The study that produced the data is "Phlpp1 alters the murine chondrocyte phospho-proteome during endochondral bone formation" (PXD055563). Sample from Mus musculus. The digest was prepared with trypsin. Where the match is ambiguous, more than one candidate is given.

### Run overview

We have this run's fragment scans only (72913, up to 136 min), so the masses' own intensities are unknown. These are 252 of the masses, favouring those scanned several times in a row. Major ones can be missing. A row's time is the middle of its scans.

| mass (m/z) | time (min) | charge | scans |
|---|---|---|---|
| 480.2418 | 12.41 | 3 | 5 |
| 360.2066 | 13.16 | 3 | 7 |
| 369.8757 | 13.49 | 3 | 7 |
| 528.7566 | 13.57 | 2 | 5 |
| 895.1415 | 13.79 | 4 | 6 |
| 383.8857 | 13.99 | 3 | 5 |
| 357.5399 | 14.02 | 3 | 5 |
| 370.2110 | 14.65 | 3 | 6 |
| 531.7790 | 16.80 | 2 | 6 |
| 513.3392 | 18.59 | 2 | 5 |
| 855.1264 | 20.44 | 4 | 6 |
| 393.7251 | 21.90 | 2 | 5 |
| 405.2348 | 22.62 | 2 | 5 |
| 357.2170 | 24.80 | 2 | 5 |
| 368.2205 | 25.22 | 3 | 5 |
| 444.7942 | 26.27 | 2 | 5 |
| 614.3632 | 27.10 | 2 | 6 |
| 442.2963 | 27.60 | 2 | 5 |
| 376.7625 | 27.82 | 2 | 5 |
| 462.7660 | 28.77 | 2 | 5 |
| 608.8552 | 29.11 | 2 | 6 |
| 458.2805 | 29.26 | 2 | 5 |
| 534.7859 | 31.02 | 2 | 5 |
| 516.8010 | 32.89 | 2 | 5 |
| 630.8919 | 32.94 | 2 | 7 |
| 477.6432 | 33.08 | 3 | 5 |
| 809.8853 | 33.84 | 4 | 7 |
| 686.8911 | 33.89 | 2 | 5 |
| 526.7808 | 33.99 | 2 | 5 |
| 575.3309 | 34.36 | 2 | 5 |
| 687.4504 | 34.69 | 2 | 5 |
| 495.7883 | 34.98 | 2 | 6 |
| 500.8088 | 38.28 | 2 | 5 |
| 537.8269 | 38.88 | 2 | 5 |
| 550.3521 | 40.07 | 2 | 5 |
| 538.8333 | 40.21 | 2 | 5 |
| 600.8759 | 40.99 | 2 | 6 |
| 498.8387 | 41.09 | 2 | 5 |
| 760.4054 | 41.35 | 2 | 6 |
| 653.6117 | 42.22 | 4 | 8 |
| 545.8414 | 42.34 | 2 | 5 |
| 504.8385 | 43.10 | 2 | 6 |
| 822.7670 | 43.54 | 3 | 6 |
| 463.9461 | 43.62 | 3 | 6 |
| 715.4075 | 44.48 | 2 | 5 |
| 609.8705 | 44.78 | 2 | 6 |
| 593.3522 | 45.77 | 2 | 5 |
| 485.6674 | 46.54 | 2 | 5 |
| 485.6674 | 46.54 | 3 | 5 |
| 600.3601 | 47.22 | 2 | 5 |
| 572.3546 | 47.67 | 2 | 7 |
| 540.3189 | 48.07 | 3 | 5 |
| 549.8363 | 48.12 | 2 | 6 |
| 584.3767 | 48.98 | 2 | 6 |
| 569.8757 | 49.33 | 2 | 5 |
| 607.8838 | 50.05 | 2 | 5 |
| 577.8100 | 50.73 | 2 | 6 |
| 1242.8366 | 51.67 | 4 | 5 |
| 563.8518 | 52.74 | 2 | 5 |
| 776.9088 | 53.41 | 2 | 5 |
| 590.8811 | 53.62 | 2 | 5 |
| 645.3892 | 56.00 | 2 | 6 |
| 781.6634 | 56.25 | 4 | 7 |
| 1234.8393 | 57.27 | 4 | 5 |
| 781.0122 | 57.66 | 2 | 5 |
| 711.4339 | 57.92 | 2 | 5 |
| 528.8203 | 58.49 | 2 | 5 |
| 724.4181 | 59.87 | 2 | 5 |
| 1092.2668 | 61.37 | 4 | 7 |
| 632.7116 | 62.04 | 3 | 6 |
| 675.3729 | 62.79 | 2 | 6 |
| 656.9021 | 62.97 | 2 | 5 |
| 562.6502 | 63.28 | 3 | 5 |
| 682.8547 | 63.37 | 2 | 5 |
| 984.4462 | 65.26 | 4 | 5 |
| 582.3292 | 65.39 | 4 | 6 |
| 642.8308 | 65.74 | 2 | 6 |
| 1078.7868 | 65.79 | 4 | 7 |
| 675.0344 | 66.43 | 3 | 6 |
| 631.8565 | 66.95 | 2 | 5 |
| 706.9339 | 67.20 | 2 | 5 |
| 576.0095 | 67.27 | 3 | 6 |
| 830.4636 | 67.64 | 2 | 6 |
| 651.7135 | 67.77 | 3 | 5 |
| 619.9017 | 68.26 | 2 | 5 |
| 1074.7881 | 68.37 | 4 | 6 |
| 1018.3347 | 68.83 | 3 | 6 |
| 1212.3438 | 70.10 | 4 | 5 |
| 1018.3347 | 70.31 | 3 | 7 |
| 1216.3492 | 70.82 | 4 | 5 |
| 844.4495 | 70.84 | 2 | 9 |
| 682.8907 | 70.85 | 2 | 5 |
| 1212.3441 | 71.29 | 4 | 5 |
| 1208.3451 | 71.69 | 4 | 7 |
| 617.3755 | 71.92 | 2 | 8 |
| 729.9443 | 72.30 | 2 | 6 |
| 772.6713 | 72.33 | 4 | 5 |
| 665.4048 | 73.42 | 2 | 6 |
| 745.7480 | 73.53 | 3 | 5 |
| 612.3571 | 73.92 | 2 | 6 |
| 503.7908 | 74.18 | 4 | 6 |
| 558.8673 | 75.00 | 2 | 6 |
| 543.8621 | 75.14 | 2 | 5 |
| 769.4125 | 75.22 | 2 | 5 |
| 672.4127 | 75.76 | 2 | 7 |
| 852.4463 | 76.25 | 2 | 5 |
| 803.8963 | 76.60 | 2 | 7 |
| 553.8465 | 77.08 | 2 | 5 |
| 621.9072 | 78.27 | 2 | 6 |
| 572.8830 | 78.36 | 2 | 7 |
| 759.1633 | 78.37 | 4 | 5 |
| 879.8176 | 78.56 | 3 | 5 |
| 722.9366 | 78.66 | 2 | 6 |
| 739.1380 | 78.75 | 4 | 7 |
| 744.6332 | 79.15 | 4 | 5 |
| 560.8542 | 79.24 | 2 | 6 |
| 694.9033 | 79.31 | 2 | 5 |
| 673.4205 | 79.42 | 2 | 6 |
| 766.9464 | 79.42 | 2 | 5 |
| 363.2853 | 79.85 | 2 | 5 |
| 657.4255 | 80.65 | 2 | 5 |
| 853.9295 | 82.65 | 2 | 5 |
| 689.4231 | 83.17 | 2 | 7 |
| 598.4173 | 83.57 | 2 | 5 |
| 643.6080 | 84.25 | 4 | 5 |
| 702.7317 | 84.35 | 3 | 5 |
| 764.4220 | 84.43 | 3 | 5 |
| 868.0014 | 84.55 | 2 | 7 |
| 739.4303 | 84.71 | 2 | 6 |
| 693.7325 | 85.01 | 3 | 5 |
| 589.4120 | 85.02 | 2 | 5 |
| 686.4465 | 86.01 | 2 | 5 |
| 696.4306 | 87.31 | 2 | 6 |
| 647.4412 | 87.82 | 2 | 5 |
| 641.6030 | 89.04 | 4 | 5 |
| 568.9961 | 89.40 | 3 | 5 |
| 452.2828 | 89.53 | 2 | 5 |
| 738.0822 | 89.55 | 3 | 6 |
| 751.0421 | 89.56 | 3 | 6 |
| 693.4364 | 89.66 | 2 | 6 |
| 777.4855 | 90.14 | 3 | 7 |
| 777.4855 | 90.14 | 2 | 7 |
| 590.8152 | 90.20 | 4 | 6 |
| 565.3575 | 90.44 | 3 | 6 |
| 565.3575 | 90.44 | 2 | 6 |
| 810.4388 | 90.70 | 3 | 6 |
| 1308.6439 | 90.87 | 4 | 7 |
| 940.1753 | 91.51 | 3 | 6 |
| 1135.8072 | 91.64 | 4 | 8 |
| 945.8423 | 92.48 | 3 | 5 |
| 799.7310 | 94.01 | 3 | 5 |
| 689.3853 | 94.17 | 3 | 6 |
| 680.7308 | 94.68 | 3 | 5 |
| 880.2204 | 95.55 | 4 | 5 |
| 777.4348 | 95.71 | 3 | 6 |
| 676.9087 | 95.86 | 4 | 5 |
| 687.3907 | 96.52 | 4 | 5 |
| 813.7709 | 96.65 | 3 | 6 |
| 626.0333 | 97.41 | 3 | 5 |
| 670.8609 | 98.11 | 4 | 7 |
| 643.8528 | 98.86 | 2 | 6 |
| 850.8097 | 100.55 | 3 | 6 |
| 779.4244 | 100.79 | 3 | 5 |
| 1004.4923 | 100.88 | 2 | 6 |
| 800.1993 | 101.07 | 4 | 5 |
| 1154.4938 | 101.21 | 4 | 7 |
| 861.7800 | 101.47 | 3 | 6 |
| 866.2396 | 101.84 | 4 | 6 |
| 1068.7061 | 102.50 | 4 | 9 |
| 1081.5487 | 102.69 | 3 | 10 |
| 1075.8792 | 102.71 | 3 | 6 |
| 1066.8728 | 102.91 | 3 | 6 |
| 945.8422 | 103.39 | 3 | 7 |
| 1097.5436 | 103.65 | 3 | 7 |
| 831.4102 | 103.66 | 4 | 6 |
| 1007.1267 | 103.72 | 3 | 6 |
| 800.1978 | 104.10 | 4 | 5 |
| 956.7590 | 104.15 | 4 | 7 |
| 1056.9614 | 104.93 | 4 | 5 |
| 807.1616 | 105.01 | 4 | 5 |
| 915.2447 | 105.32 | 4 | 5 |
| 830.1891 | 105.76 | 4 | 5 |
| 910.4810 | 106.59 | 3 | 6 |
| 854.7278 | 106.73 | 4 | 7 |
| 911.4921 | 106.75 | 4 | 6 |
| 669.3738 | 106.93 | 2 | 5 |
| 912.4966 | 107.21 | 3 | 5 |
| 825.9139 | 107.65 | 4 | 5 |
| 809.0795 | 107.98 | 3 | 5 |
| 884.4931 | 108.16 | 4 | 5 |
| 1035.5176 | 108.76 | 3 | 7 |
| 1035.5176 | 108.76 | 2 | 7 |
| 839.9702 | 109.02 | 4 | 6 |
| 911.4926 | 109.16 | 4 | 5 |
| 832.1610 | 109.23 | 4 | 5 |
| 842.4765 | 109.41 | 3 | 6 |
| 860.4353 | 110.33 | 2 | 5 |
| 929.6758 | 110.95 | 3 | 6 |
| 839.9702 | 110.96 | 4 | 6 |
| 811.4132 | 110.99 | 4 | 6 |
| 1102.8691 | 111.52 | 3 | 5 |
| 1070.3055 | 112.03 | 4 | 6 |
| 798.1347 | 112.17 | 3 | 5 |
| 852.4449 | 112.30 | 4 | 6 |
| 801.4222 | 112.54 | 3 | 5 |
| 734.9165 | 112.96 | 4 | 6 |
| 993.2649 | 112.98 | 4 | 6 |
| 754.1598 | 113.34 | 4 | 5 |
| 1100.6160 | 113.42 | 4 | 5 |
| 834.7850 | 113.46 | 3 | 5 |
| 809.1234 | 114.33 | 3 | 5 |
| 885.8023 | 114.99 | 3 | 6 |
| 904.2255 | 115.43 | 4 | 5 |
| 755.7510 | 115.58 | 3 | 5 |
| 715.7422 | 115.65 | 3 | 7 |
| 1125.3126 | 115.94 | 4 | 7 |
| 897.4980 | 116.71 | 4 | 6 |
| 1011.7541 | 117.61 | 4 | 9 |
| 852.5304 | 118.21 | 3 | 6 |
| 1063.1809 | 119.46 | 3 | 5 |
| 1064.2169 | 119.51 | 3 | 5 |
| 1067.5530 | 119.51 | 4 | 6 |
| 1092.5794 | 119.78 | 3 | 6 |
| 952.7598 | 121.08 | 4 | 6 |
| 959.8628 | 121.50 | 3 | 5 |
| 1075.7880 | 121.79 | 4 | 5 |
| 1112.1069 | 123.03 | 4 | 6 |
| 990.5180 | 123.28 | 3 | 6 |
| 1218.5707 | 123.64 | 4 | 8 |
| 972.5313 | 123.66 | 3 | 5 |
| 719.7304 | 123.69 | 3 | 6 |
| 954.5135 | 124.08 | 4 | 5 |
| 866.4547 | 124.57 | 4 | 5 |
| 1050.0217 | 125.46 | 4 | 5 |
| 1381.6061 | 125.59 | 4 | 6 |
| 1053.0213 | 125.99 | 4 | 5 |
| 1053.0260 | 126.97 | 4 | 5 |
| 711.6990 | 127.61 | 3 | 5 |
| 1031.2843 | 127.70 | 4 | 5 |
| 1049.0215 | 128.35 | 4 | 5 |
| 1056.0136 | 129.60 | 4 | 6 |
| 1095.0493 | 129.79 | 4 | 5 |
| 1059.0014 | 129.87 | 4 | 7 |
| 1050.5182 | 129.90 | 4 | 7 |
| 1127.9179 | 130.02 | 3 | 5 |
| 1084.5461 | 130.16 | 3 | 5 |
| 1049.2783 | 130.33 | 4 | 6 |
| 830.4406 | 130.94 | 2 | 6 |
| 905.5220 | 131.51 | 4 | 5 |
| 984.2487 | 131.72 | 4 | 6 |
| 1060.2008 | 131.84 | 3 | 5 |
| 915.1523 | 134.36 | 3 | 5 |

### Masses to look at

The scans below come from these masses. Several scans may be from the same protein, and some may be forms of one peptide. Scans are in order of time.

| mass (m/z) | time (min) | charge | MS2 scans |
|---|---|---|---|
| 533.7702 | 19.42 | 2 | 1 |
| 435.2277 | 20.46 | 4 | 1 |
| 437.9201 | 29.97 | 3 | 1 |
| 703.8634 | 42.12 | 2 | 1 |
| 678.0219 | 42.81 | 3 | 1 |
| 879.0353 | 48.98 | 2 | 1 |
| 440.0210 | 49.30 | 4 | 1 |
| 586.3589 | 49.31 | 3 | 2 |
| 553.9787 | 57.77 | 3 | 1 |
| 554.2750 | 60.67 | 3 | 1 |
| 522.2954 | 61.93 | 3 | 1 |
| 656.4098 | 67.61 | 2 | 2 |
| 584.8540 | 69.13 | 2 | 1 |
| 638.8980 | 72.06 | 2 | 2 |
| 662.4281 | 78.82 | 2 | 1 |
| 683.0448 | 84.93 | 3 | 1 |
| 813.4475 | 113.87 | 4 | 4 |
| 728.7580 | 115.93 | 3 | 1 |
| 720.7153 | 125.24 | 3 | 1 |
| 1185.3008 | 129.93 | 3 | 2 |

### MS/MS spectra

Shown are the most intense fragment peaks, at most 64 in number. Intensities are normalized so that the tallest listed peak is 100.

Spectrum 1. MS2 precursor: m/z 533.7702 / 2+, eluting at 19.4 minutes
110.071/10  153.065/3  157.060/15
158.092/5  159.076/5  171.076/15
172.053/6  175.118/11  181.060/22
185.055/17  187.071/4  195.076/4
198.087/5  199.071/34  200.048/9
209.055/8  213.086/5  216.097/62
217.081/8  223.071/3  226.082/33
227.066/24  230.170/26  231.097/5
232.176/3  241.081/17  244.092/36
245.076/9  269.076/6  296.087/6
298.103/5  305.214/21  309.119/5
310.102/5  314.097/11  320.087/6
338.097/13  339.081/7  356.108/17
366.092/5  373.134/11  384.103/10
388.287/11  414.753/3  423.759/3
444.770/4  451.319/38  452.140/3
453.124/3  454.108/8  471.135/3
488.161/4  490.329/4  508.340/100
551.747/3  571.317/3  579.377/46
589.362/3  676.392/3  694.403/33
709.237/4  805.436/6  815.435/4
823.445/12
Fragment annotation:
451.32,y1
508.34,y2
579.38,y3
694.40,y4
823.45,y5
244.09,b2
373.13,b3
488.16,b4
490.33,y2-H2O
676.39,y4-H2O
805.44,y5-H2O
226.08,b2-H2O
227.07,b2-NH3
356.11,b3-NH3
471.14,b4-NH3
216.10,a2
159.08,DA-CO internal
187.07,DA internal
217.08,ED-CO internal
245.08,ED internal
305.21,tag ion
First choice: NEEDAGK(+304.21)
Reliability: 0.98
From: Heterogeneous nuclear ribonucleoprotein A/B (Hnrnpab, Q99020)

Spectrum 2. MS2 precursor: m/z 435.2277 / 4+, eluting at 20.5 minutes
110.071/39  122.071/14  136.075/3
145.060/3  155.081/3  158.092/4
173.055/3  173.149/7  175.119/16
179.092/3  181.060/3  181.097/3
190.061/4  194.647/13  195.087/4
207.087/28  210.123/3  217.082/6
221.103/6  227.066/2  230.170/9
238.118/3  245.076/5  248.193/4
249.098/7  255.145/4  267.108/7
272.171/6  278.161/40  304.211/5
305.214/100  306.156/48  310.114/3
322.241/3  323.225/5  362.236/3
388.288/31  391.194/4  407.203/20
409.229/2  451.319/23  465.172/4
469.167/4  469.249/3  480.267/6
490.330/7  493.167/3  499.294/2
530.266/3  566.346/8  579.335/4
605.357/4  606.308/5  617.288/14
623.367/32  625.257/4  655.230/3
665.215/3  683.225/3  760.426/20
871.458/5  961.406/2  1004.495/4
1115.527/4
Fragment annotation:
451.32,y1
566.35,y2
623.37,y3
760.43,y4
1004.50,y6
490.33,b2
605.36,b3
1115.53,b7
871.46,y5-H2O
310.11,HGD internal
110.07,immonium H
305.21,tag ion
First choice: K(+304.21)GDEDEHGDK(+304.21)
Reliability: 0.70
Close rivals: (+304.21)-KGDEDEHGDK(+304.21), probability 0.25
The fragments leave the site open.
From: Probable ATP-dependent RNA helicase DDX23 (Ddx23, D3Z0M9)

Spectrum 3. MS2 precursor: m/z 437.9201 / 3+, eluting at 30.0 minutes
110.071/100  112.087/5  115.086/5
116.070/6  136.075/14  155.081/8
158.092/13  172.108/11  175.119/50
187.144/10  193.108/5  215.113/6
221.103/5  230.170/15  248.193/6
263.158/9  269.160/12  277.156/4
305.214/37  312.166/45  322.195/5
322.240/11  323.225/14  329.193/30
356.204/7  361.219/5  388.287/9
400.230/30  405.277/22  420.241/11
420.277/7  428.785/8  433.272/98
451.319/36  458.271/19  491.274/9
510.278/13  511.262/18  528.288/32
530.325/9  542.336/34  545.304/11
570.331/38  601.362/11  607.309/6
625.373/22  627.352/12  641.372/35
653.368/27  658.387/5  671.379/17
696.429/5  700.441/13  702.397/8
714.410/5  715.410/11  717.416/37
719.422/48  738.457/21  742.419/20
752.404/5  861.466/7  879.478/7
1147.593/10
Fragment annotation:
175.12,y1
329.19,y3
400.23,y4
528.29,y5
641.37,y6
742.42,y7
879.48,y8
433.27,b1
570.33,b2
671.38,b3
158.09,y1-NH3
215.11,y2-NH3
312.17,y3-NH3
511.26,y5-NH3
861.47,y8-H2O
277.16,b2-NH3(2+)
653.37,b3-H2O
405.28,a1
542.34,a2
155.08,PG internal
110.07,immonium H
112.09,immonium R-NH3
305.21,tag ion
First choice: (+304.21)-QHTLQAPGR
Reliability: 0.99
From: Heat shock 70 kDa protein 14 (Hspa14, Q99M31)

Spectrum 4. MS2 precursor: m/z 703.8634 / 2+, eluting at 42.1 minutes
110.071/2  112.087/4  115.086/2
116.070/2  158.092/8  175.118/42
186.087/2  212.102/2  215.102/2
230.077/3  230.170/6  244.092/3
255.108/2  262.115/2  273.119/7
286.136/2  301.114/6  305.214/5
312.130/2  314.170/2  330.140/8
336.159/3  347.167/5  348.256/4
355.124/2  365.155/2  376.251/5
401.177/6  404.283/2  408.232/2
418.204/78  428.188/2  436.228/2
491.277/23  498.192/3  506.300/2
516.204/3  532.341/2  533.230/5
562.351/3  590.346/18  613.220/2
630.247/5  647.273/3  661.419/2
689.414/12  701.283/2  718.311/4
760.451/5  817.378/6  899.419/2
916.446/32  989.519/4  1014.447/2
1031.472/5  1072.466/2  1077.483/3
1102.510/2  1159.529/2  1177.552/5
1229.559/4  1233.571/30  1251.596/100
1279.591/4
Fragment annotation:
175.12,y1
347.17,y3
418.20,y4
533.23,y5
647.27,y6
718.31,y7
817.38,y8
916.45,y9
1031.47,y10
376.25,b1
491.28,b2
590.35,b3
689.41,b4
760.45,b5
989.52,b7
158.09,y1-NH3
273.12,y2-NH3
330.14,y3-NH3
401.18,y4-NH3
516.20,y5-NH3
630.25,y6-NH3
701.28,y7-NH3
899.42,y9-NH3
1014.45,y10-NH3
348.26,a1
562.35,a3
661.42,a4
186.09,AN internal
215.10,DV internal
230.08,ND internal
244.09,DAG internal
301.11,AND internal
314.17,DVV internal
112.09,immonium R-NH3
305.21,tag ion
First choice: (+304.21)-ADVVANDAGDR
Reliability: 0.99
From: Heat shock 70 kDa protein 14 (Hspa14, Q99M31)

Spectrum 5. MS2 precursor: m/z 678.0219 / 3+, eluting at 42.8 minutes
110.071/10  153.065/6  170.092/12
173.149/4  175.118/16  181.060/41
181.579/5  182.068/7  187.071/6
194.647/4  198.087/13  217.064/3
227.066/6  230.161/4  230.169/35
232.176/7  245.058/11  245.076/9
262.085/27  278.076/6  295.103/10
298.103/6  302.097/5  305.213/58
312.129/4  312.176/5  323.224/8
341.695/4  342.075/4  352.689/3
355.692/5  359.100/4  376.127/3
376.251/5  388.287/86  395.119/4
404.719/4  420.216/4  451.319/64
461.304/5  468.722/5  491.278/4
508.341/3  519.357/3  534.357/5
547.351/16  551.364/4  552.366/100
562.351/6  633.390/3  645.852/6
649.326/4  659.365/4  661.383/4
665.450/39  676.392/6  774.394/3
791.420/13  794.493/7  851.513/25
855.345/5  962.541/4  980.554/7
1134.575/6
Fragment annotation:
451.32,y1
552.37,y2
665.45,y3
794.49,y4
851.51,y5
980.55,y6
262.09,b2
376.13,b3
404.72,b4(2+)
534.36,y2-H2O
962.54,y6-H2O
198.09,b2-CH4SO
245.06,b2-NH3
312.13,b3-CH4SO
359.10,b3-NH3
302.10,DEG internal
676.39,NK(+304.21)E internal
791.42,NK(+304.21)ED internal
305.21,tag ion
First choice: NM(+15.99)NK(+304.21)EDEGEITK(+304.21)
Reliability: 0.99
From: Tenascin (Tnc, Q80YX1)

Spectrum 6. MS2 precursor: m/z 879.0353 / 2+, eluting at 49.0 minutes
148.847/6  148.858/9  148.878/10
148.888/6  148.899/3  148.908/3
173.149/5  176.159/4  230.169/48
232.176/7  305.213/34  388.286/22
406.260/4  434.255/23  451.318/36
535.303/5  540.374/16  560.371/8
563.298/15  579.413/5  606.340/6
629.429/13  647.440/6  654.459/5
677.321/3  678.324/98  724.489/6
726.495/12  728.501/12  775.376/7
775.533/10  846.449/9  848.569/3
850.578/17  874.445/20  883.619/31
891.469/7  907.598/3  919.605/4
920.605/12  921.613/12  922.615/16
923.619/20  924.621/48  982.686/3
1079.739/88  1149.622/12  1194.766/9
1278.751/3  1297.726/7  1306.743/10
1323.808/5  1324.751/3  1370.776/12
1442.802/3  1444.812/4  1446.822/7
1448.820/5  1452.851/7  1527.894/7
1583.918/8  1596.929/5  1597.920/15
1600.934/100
Fragment annotation:
451.32,y1
883.62,y2
982.69,y3
1079.74,y4
540.37,y4(2+)
1194.77,y5
1323.81,y6
434.26,b1
563.30,b2
678.32,b3
775.38,b4
874.45,b5
1306.74,b6
406.26,a1
535.30,a2
846.45,a5
1278.75,a6
629.43,PVK(+304.21) internal
305.21,tag ion
First choice: (+304.21)-EEDPVK(+304.21)K(+304.21)
Reliability: 0.99
From: Heterogeneous nuclear ribonucleoprotein A/B (Hnrnpab, Q99020)

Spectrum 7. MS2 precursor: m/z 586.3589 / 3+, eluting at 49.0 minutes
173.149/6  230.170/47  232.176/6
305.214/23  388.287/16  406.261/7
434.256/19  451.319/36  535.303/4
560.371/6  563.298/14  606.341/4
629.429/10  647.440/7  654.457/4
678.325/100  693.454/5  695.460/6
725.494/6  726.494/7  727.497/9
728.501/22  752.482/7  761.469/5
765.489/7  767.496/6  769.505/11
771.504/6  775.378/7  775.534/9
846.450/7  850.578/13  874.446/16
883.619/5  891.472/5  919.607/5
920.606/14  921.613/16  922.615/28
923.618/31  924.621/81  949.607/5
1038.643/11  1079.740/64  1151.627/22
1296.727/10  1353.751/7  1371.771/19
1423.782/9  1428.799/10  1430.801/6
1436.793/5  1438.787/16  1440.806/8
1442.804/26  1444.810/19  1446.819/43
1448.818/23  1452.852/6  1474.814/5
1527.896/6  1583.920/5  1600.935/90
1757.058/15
The same neutral mass as scan 6, at another charge and at about the same time. Shared peaks include scan 6's b1, b2, b3, b4, b5, y1, y2 and y4.
Fragment annotation:
451.32,y1
883.62,y2
1079.74,y4
434.26,b1
563.30,b2
678.33,b3
775.38,b4
874.45,b5
406.26,a1
535.30,a2
846.45,a5
1757.06,p
629.43,PVK(+304.21) internal
305.21,tag ion
First choice: (+304.21)-EEDPVK(+304.21)K(+304.21)
Reliability: 0.99
From: Heterogeneous nuclear ribonucleoprotein A/B (Hnrnpab, Q99020)

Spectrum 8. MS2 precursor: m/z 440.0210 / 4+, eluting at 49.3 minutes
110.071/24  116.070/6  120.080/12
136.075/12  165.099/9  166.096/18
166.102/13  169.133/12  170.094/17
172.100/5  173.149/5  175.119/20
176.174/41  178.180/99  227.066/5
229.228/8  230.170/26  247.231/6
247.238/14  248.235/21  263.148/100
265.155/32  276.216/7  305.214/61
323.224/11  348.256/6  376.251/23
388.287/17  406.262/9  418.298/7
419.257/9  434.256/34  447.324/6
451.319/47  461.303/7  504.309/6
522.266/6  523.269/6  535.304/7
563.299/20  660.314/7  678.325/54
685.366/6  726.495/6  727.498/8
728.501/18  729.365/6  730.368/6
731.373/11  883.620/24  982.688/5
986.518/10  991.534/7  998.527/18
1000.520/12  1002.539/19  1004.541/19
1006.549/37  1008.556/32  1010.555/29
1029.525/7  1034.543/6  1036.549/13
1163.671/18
Same neutral mass as scan 7, at another charge and at about the same time. Recurring here: scan 7's b1, b2, b3, y1 and y2.
Fragment annotation:
451.32,y1
883.62,y2
982.69,y3
434.26,b1
563.30,b2
678.33,b3
660.31,b3-H2O
406.26,a1
535.30,a2
305.21,tag ion
First choice: (+304.21)-EEDPVK(+304.21)K(+304.21)
Reliability: 0.99
From: Heterogeneous nuclear ribonucleoprotein A/B (Hnrnpab, Q99020)

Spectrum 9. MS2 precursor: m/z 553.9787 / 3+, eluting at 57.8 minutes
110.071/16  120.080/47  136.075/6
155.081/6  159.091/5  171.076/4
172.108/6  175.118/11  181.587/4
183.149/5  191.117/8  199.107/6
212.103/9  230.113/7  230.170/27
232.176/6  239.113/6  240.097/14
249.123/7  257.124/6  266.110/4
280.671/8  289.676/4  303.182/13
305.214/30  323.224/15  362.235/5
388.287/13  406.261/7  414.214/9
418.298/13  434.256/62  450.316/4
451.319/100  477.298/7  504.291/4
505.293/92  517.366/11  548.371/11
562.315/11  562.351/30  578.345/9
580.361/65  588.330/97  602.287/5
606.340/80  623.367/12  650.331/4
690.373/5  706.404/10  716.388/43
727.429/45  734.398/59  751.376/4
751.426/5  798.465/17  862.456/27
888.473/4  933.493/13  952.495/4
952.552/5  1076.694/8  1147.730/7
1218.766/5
Fragment annotation:
451.32,y1
580.36,y2
727.43,y3
798.47,y4
434.26,b1
505.29,b2
606.34,b3
734.40,b4
862.46,b5
933.49,b6
562.35,y2-H2O
588.33,b3-H2O
716.39,b4-H2O
406.26,a1
477.30,a2
578.35,a3
706.40,a4
212.10,TQ-H2O internal
230.11,TQ internal
257.12,QQ internal
120.08,immonium F
305.21,tag ion
First choice: (+304.21)-EATQQAFEK(+304.21)
Reliability: 0.99
From: E3 ubiquitin-protein ligase listerin (Ltn1, Q6A009)

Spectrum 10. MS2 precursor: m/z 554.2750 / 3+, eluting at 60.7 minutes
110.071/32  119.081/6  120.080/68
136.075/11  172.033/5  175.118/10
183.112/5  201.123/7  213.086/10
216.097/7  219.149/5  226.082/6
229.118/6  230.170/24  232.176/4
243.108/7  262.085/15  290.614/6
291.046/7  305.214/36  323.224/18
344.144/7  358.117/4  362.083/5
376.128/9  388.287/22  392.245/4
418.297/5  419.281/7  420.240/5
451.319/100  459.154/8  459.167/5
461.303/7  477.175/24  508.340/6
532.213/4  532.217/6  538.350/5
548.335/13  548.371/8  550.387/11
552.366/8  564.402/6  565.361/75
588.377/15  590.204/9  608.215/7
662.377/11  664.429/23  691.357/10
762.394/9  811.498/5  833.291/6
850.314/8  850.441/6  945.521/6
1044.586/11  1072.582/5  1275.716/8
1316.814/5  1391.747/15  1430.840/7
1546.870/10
Fragment annotation:
451.32,y1
565.36,y2
664.43,y3
811.50,y4
262.09,b2
376.13,b3
477.18,b4
608.22,b5
850.31,b7
548.34,y2-NH3
691.36,y9-H2O(2+)
358.12,b3-H2O
459.17,b4-H2O
590.20,b5-H2O
833.29,b7-NH3
216.10,NT internal
243.11,NQ internal
120.08,immonium F
305.21,tag ion
First choice: TC(+57.02)NTMNQFVNK(+304.21)
Reliability: 0.99
From: COP9 signalosome complex subunit 6 (Cops6, O88545)

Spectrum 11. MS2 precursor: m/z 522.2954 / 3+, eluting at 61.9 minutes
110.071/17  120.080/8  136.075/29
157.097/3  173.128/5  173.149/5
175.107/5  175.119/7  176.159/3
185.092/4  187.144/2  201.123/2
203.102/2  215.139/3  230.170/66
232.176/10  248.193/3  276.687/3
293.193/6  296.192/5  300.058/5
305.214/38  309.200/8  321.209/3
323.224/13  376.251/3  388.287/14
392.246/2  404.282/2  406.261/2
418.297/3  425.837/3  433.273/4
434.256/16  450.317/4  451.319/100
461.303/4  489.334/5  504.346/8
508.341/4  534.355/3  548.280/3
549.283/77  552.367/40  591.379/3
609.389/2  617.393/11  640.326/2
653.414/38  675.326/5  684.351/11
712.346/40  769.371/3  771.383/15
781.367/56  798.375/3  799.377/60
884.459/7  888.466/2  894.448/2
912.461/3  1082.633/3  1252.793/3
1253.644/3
Fragment annotation:
451.32,y1
552.37,y2
276.69,y2(2+)
653.41,y3
434.26,b1
549.28,b2
712.35,b3
799.38,b4
912.46,b5
534.36,y2-H2O
781.37,b4-H2O
894.45,b5-H2O
406.26,a1
684.35,a3
771.38,a4
173.13,SI-CO internal
175.11,TT-CO internal
185.09,TT-H2O internal
187.14,IT-CO internal
201.12,SI internal
203.10,TT internal
215.14,IT internal
136.08,immonium Y
305.21,tag ion
First choice: (+304.21)-EDYSITTK(+304.21)
Reliability: 0.99
From: Probable ATP-dependent RNA helicase DDX23 (Ddx23, D3Z0M9)

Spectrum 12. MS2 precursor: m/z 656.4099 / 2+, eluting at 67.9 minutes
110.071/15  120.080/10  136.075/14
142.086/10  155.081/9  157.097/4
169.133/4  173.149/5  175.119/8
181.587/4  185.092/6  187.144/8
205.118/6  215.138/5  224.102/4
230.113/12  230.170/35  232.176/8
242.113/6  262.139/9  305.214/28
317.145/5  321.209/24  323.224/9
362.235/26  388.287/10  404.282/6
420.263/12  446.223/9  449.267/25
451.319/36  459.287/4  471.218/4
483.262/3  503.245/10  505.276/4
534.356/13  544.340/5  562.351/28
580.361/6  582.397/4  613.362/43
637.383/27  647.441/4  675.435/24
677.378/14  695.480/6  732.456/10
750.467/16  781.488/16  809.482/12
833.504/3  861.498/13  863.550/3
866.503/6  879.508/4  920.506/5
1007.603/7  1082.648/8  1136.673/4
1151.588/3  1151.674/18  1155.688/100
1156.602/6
Fragment annotation:
451.32,y1
580.36,y2
637.38,y3
750.47,y4
863.55,y5
362.24,b1
449.27,b2
562.35,b3
675.44,b4
732.46,b5
861.50,b6
544.34,b3-H2O
534.36,a3
647.44,a4
833.50,a6
305.21,tag ion
First choice: (+304.21)-GSILGEK(+304.21)
Reliability: 0.75
Close rivals: (+304.21)-GSLLGEK(+304.21), probability 0.25
Leucine and isoleucine cannot be told apart here.
From: E3 ubiquitin-protein ligase listerin (Ltn1, Q6A009) (or a close relative)

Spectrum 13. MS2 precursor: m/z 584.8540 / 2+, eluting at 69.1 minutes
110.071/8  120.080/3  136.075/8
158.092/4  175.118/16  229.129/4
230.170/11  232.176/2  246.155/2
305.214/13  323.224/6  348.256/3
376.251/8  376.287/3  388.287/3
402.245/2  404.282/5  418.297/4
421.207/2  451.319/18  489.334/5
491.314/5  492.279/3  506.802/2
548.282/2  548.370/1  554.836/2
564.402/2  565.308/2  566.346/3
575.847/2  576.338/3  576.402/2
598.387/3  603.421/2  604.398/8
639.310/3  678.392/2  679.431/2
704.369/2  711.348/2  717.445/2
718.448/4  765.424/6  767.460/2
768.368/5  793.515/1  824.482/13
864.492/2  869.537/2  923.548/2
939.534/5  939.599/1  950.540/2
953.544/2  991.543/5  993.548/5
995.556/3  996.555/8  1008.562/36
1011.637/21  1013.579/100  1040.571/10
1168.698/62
Fragment annotation:
175.12,y1
246.16,y2
402.25,y4
565.31,y5
678.39,y6
765.42,y7
404.28,b1
491.31,b2
604.40,b3
767.46,b4
824.48,b5
923.55,b6
158.09,y1-NH3
229.13,y2-NH3
548.28,y5-NH3
376.29,a1
576.40,a3
575.85,p-H2O(2+)
576.34,p-NH3(2+)
1168.70,p
136.08,immonium Y
305.21,tag ion
First choice: (+304.21)-VSIYGVAR
Reliability: 0.99
From: Tenascin (Tnc, Q80YX1)

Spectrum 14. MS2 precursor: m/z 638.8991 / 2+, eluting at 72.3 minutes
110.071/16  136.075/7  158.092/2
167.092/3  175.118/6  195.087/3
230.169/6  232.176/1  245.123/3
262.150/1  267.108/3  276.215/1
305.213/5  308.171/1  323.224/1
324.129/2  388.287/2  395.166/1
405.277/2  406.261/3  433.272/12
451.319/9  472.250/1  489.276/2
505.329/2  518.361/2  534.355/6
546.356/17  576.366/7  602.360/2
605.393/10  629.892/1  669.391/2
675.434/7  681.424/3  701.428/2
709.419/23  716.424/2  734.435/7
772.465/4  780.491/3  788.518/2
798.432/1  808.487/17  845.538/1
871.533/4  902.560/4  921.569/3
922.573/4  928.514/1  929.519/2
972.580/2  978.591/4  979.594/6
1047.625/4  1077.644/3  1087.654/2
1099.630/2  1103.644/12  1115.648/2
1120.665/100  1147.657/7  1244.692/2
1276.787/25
Fragment annotation:
175.12,y1
262.15,y2
489.28,y5
602.36,y6
701.43,y7
772.47,y8
871.53,y9
406.26,b1
505.33,b2
576.37,b3
675.43,b4
788.52,b5
845.54,b6
902.56,b7
158.09,y1-NH3
245.12,y2-NH3
472.25,y5-NH3
629.89,p-H2O(2+)
1276.79,p
305.21,tag ion
First choice: (+304.21)-TVAVIGGISR
Reliability: 0.90
From: Probable ATP-dependent RNA helicase DDX23 (Ddx23, D3Z0M9)
Apparently also in the isolation window: (+304.21)-QLYVLGHEAM(+15.99)K(+304.21), 3+, precursor 638.37. Ions: y1 451.32, b2 546.36, y3 669.39, b3 709.42, y4 798.43, b4 808.49, b5 921.57, b6 978.59, b7 1115.65, b8 1244.69

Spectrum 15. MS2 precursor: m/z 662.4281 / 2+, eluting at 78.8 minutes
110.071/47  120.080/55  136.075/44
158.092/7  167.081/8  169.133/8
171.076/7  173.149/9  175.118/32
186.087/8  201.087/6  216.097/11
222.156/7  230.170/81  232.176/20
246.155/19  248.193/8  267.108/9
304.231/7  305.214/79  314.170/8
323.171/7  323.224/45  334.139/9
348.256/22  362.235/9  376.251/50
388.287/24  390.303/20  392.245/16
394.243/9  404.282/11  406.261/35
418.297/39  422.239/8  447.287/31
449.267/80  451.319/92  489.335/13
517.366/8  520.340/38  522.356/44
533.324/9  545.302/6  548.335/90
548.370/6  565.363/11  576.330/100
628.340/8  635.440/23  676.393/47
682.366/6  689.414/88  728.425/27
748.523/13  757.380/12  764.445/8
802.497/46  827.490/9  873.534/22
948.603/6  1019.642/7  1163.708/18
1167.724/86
Fragment annotation:
451.32,y1
522.36,y2
635.44,y3
748.52,y4
948.60,y6
376.25,b1
447.29,b2
576.33,b3
689.41,b4
802.50,b5
873.53,b6
348.26,a1
548.34,a3
314.17,AEL internal
305.21,tag ion
First choice: (+304.21)-AAELLAK(+304.21)
Reliability: 0.98
From: E3 ubiquitin-protein ligase listerin (Ltn1, Q6A009) (or a close relative)

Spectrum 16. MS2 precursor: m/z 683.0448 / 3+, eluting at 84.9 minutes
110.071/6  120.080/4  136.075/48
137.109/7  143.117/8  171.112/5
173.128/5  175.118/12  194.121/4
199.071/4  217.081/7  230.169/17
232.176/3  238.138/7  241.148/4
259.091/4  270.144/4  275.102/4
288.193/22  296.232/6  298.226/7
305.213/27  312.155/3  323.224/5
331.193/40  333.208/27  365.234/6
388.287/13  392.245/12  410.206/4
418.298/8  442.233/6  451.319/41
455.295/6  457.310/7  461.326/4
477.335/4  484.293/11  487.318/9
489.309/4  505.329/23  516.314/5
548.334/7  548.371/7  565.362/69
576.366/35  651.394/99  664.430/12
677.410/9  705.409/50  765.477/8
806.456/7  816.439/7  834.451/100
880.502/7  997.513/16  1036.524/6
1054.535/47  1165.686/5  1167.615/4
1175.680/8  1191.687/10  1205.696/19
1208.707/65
Fragment annotation:
451.32,y1
565.36,y2
664.43,y3
765.48,y4
880.50,y5
392.25,b1
505.33,b2
576.37,b3
705.41,b4
834.45,b5
997.51,b6
1054.54,b7
1167.62,b8
548.33,y2-NH3
487.32,b2-H2O
816.44,b5-H2O
1036.52,b7-H2O
477.34,a2
548.37,a3
677.41,a4
806.46,a5
143.12,GL-CO internal
171.11,GL internal
199.07,DT-H2O internal
217.08,DT internal
259.09,EE internal
136.08,immonium Y
305.21,tag ion
First choice: (+304.21)-SLAEEYGLDTVNK(+304.21)
Reliability: 0.99
From: NEDD8-activating enzyme E1 regulatory subunit (Nae1, Q8VBW6)

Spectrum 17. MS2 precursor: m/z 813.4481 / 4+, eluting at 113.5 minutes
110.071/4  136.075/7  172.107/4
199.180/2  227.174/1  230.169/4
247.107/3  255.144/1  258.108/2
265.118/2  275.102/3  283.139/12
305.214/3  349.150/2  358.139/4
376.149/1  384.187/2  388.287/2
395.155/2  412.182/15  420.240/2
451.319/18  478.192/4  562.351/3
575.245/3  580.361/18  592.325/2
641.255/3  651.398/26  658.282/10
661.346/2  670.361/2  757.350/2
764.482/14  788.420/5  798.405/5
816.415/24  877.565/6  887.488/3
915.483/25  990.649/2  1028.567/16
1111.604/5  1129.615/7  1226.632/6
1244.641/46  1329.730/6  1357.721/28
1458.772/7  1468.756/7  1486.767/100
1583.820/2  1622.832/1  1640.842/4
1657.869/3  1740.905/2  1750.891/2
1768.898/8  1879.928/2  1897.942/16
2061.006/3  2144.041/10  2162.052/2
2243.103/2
Fragment annotation:
451.32,y1
580.36,y2
651.40,y3
764.48,y4
877.57,y5
990.65,y6
420.24,b1
592.33,b3
816.42,b5
915.48,b6
1028.57,b7
1129.62,b8
1244.64,b9
1357.72,b10
1486.77,b11
1583.82,b12
1640.84,b13
1768.90,b14
1897.94,b15
2061.01,b16
2162.05,b17
562.35,y2-H2O
661.35,b4-H2O
798.41,b5-H2O
1111.60,b8-H2O
1226.63,b9-H2O
670.36,b10-H2O(2+)
1468.76,b11-H2O
1622.83,b13-H2O
1750.89,b14-H2O
1879.93,b15-H2O
2144.04,b17-H2O
2243.10,b18-H2O
788.42,a5
887.49,a6
1329.73,a10
1458.77,a11
1740.91,a14
199.18,LL-CO internal
227.17,LL internal
247.11,YT-H2O internal
258.11,QE internal
265.12,YT internal
283.14,PGQ internal
412.18,EPGQ internal
478.19,GQEY internal
575.25,PGQEY internal
110.07,immonium H
136.08,immonium Y
305.21,tag ion
First choice: (+304.21)-DATSHVLTDLEPGQEYTVLLIAEK(+304.21)
Reliability: 0.99
From: Tenascin (Tnc, Q80YX1)

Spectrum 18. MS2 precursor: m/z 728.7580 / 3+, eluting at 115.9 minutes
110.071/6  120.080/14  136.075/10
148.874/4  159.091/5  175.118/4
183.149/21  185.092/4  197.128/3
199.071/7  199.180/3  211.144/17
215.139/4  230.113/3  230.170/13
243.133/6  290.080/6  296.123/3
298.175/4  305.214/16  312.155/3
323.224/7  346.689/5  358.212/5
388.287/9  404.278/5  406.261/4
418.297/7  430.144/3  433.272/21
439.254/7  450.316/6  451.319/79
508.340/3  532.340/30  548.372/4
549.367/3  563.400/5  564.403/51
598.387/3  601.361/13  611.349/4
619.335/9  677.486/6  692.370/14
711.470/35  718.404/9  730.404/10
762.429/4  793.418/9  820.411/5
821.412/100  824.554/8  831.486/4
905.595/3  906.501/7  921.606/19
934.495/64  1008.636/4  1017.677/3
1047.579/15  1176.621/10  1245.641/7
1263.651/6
Fragment annotation:
451.32,y1
564.40,y2
711.47,y3
824.55,y4
921.61,y5
1008.64,y6
433.27,b1
532.34,b2
692.37,b3
821.41,b4
934.50,b5
1047.58,b6
1176.62,b7
1263.65,b8
1245.64,b8-H2O
793.42,a4
906.50,a5
183.15,PL-CO internal
185.09,SP internal
211.14,PL internal
215.14,EI-CO internal
243.13,EI internal
290.08,C(+57.02)E internal
298.18,SPL internal
358.21,PLF internal
120.08,immonium F
305.21,tag ion
First choice: (+304.21)-QVC(+57.02)EIIESPLFLK(+304.21)
Reliability: 0.99
From: COP9 signalosome complex subunit 6 (Cops6, O88545)
Apparently also in the isolation window: (+304.21)-DAQVLQSFSETLLK(+304.21), 3+, precursor 729.76. Ions: b3 619.34, y3 677.49, b4 718.40, b5 831.49

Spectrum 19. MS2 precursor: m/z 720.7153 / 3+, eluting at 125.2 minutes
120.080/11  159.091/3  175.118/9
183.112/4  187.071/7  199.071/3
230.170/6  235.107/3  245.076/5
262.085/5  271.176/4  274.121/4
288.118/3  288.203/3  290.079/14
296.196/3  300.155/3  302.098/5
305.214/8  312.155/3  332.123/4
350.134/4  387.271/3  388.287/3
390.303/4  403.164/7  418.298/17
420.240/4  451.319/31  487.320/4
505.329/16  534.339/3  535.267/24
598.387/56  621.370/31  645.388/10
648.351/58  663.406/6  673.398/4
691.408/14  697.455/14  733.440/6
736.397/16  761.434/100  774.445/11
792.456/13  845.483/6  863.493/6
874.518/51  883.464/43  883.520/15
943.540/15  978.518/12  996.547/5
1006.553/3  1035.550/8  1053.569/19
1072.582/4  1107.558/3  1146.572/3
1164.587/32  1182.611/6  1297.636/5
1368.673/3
Fragment annotation:
175.12,y1
288.20,y2
387.27,y3
534.34,y4
621.37,y5
736.40,y6
883.46,y7
996.55,y8
1053.57,y9
1182.61,y10
1297.64,y11
1368.67,y12
418.30,b1
505.33,b2
691.41,b3
792.46,b4
863.49,b5
978.52,b6
1107.56,b7
1164.59,b8
271.18,y2-NH3
487.32,b2-H2O
673.40,b3-H2O
774.45,b4-H2O
845.48,b5-H2O
1146.57,b8-H2O
390.30,a1
187.07,AD internal
235.11,SF internal
245.08,DE internal
288.12,TAD internal
300.16,EGI internal
302.10,DEG internal
332.12,FDS-H2O internal
350.13,FDS internal
120.08,immonium F
159.09,immonium W
305.21,tag ion
First choice: (+304.21)-LSWTADEGIFDSFVIR
Reliability: 0.99
From: Tenascin (Tnc, Q80YX1)
Apparently also in the isolation window: (+304.21)-DDIIIC(+57.02)EIGEVFK(+304.21), 3+, precursor 720.40. Ions: y1 451.32, b2 535.27, y2 598.39, b3 648.35, y3 697.46, b4 761.43, b5 874.52, y5 883.52

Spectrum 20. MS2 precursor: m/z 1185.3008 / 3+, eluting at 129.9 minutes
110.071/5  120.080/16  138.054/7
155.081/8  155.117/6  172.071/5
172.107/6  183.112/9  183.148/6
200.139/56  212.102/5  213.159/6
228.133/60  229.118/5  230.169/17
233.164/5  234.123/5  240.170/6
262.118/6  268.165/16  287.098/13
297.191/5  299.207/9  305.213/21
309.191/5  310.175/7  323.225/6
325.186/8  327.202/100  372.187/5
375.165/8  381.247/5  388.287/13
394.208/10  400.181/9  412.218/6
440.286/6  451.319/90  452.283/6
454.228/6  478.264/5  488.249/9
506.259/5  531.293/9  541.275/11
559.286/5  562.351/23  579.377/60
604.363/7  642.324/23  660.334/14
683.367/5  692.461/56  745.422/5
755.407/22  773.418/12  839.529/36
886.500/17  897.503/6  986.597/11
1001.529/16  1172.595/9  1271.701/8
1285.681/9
Fragment annotation:
451.32,y1
579.38,y2
692.46,y3
839.53,y4
986.60,y5
1271.70,y8
228.13,b2
327.20,b3
440.29,b4
562.35,y2-NH3
309.19,b3-H2O
310.18,b3-NH3
200.14,a2
299.21,a3
155.08,PG internal
172.07,GN internal
213.16,LV internal
229.12,ID internal
234.12,NF-CO internal
262.12,NF internal
268.17,LPG internal
287.10,DGN internal
325.19,PGIG internal
381.25,LPGI internal
400.18,IDGN internal
412.22,PGIGS internal
559.29,PGIGSF internal
120.08,immonium F
305.21,tag ion
First choice: NLVLPGIGSFTIIDGNLVSGEDAGNNFFLQK(+304.21)
Reliability: 0.90
From: NEDD8-activating enzyme E1 regulatory subunit (Nae1, Q8VBW6)

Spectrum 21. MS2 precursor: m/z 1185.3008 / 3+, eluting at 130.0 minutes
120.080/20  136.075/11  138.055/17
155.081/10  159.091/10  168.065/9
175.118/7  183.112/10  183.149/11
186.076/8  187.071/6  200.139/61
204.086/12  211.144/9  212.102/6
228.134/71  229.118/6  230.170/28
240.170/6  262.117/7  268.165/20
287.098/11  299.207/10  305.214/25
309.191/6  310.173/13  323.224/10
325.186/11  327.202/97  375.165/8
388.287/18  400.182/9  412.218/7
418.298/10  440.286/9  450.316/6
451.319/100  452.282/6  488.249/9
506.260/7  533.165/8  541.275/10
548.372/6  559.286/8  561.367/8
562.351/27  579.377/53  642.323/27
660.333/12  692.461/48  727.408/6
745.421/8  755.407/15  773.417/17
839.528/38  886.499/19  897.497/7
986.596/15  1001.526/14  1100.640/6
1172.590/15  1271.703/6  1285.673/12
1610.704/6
Same precursor as scan 20 and at about the same time. Shared peaks include scan 20's b3, b4, y1, y2, y3, y4, y5 and y8.
Fragment annotation:
451.32,y1
579.38,y2
692.46,y3
839.53,y4
986.60,y5
1100.64,y6
1271.70,y8
228.13,b2
327.20,b3
440.29,b4
561.37,y2-H2O
562.35,y2-NH3
309.19,b3-H2O
310.17,b3-NH3
200.14,a2
299.21,a3
155.08,PG internal
183.15,LP-CO internal
187.07,GE internal
211.14,LP internal
229.12,ID internal
262.12,NF internal
268.17,LPG internal
287.10,DGN internal
325.19,PGIG internal
400.18,IDGN internal
412.22,PGIGS internal
559.29,PGIGSF internal
120.08,immonium F
305.21,tag ion
First choice: NLVLPGIGSFTIIDGNLVSGEDAGNNFFLQK(+304.21)
Reliability: 0.90
From: NEDD8-activating enzyme E1 regulatory subunit (Nae1, Q8VBW6)

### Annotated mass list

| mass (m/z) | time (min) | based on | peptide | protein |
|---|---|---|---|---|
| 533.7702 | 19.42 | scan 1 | NEEDAGK(+304.21) | Hnrnpab |
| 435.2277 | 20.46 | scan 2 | K(+304.21)GDEDEHGDK(+304.21) (site uncertain) | Ddx23 |
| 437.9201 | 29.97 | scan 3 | (+304.21)-QHTLQAPGR | Hspa14 |
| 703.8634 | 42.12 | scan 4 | (+304.21)-ADVVANDAGDR | Hspa14 |
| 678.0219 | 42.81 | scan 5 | NM(+15.99)NK(+304.21)EDEGEITK(+304.21) | Tnc |
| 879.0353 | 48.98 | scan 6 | (+304.21)-EEDPVK(+304.21)K(+304.21) | Hnrnpab |
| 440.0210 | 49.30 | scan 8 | (+304.21)-EEDPVK(+304.21)K(+304.21) | Hnrnpab |
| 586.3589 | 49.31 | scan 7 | (+304.21)-EEDPVK(+304.21)K(+304.21) | Hnrnpab |
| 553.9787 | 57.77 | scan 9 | (+304.21)-EATQQAFEK(+304.21) | Ltn1 |
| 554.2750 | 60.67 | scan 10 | TC(+57.02)NTMNQFVNK(+304.21) | Cops6 |
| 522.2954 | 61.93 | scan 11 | (+304.21)-EDYSITTK(+304.21) | Ddx23 |
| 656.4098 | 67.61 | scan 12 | (+304.21)-GSILGEK(+304.21) (I or L uncertain) | Ltn1 (or a close relative) |
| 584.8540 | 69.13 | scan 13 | (+304.21)-VSIYGVAR | Tnc |
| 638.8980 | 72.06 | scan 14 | (+304.21)-TVAVIGGISR | Ddx23 |
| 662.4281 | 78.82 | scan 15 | (+304.21)-AAELLAK(+304.21) | Ltn1 (or a close relative) |
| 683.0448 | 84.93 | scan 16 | (+304.21)-SLAEEYGLDTVNK(+304.21) | Nae1 |
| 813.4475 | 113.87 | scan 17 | (+304.21)-DATSHVLTDLEPGQEYTVLLIAEK(+304.21) | Tnc |
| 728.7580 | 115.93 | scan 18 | (+304.21)-QVC(+57.02)EIIESPLFLK(+304.21) | Cops6 |
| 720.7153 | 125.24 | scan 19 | (+304.21)-LSWTADEGIFDSFVIR | Tnc |
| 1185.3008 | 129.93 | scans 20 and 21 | NLVLPGIGSFTIIDGNLVSGEDAGNNFFLQK(+304.21) | Nae1 |

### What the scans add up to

- Scans 1, 6, 7 and 8: 2 peptides of Heterogeneous nuclear ribonucleoprotein A/B (Hnrnpab, Q99020). These scans cover residues 70-76 and 209-215 of its 285 residues.
- Scans 2, 11 and 14: 3 peptides of Probable ATP-dependent RNA helicase DDX23 (Ddx23, D3Z0M9). These scans cover residues 125-134, 374-381 and 498-507 of its 819 residues.
- Scans 3 and 4: 2 peptides of Heat shock 70 kDa protein 14 (Hspa14, Q99M31). These scans cover residues 23-33 and 427-435 of its 509 residues.
- Scans 5, 13, 17 and 19: 4 peptides of Tenascin (Tnc, Q80YX1). These scans cover residues 748-759, 1034-1057, 1142-1149 and 1547-1562 of its 2110 residues.
- Scans 9, 12 and 15: 3 peptides of E3 ubiquitin-protein ligase listerin (Ltn1, Q6A009). These scans cover residues 21-27, 123-131 and 738-744 of its 1767 residues. 2 of the peptides could also come from a close relative.
- Scans 10 and 18: 2 peptides of COP9 signalosome complex subunit 6 (Cops6, O88545). These scans cover residues 138-150 and 295-305 of its 324 residues.
- Scans 16, 20 and 21: 2 peptides of NEDD8-activating enzyme E1 regulatory subunit (Nae1, Q8VBW6). These scans cover residues 48-78 and 397-409 of its 534 residues.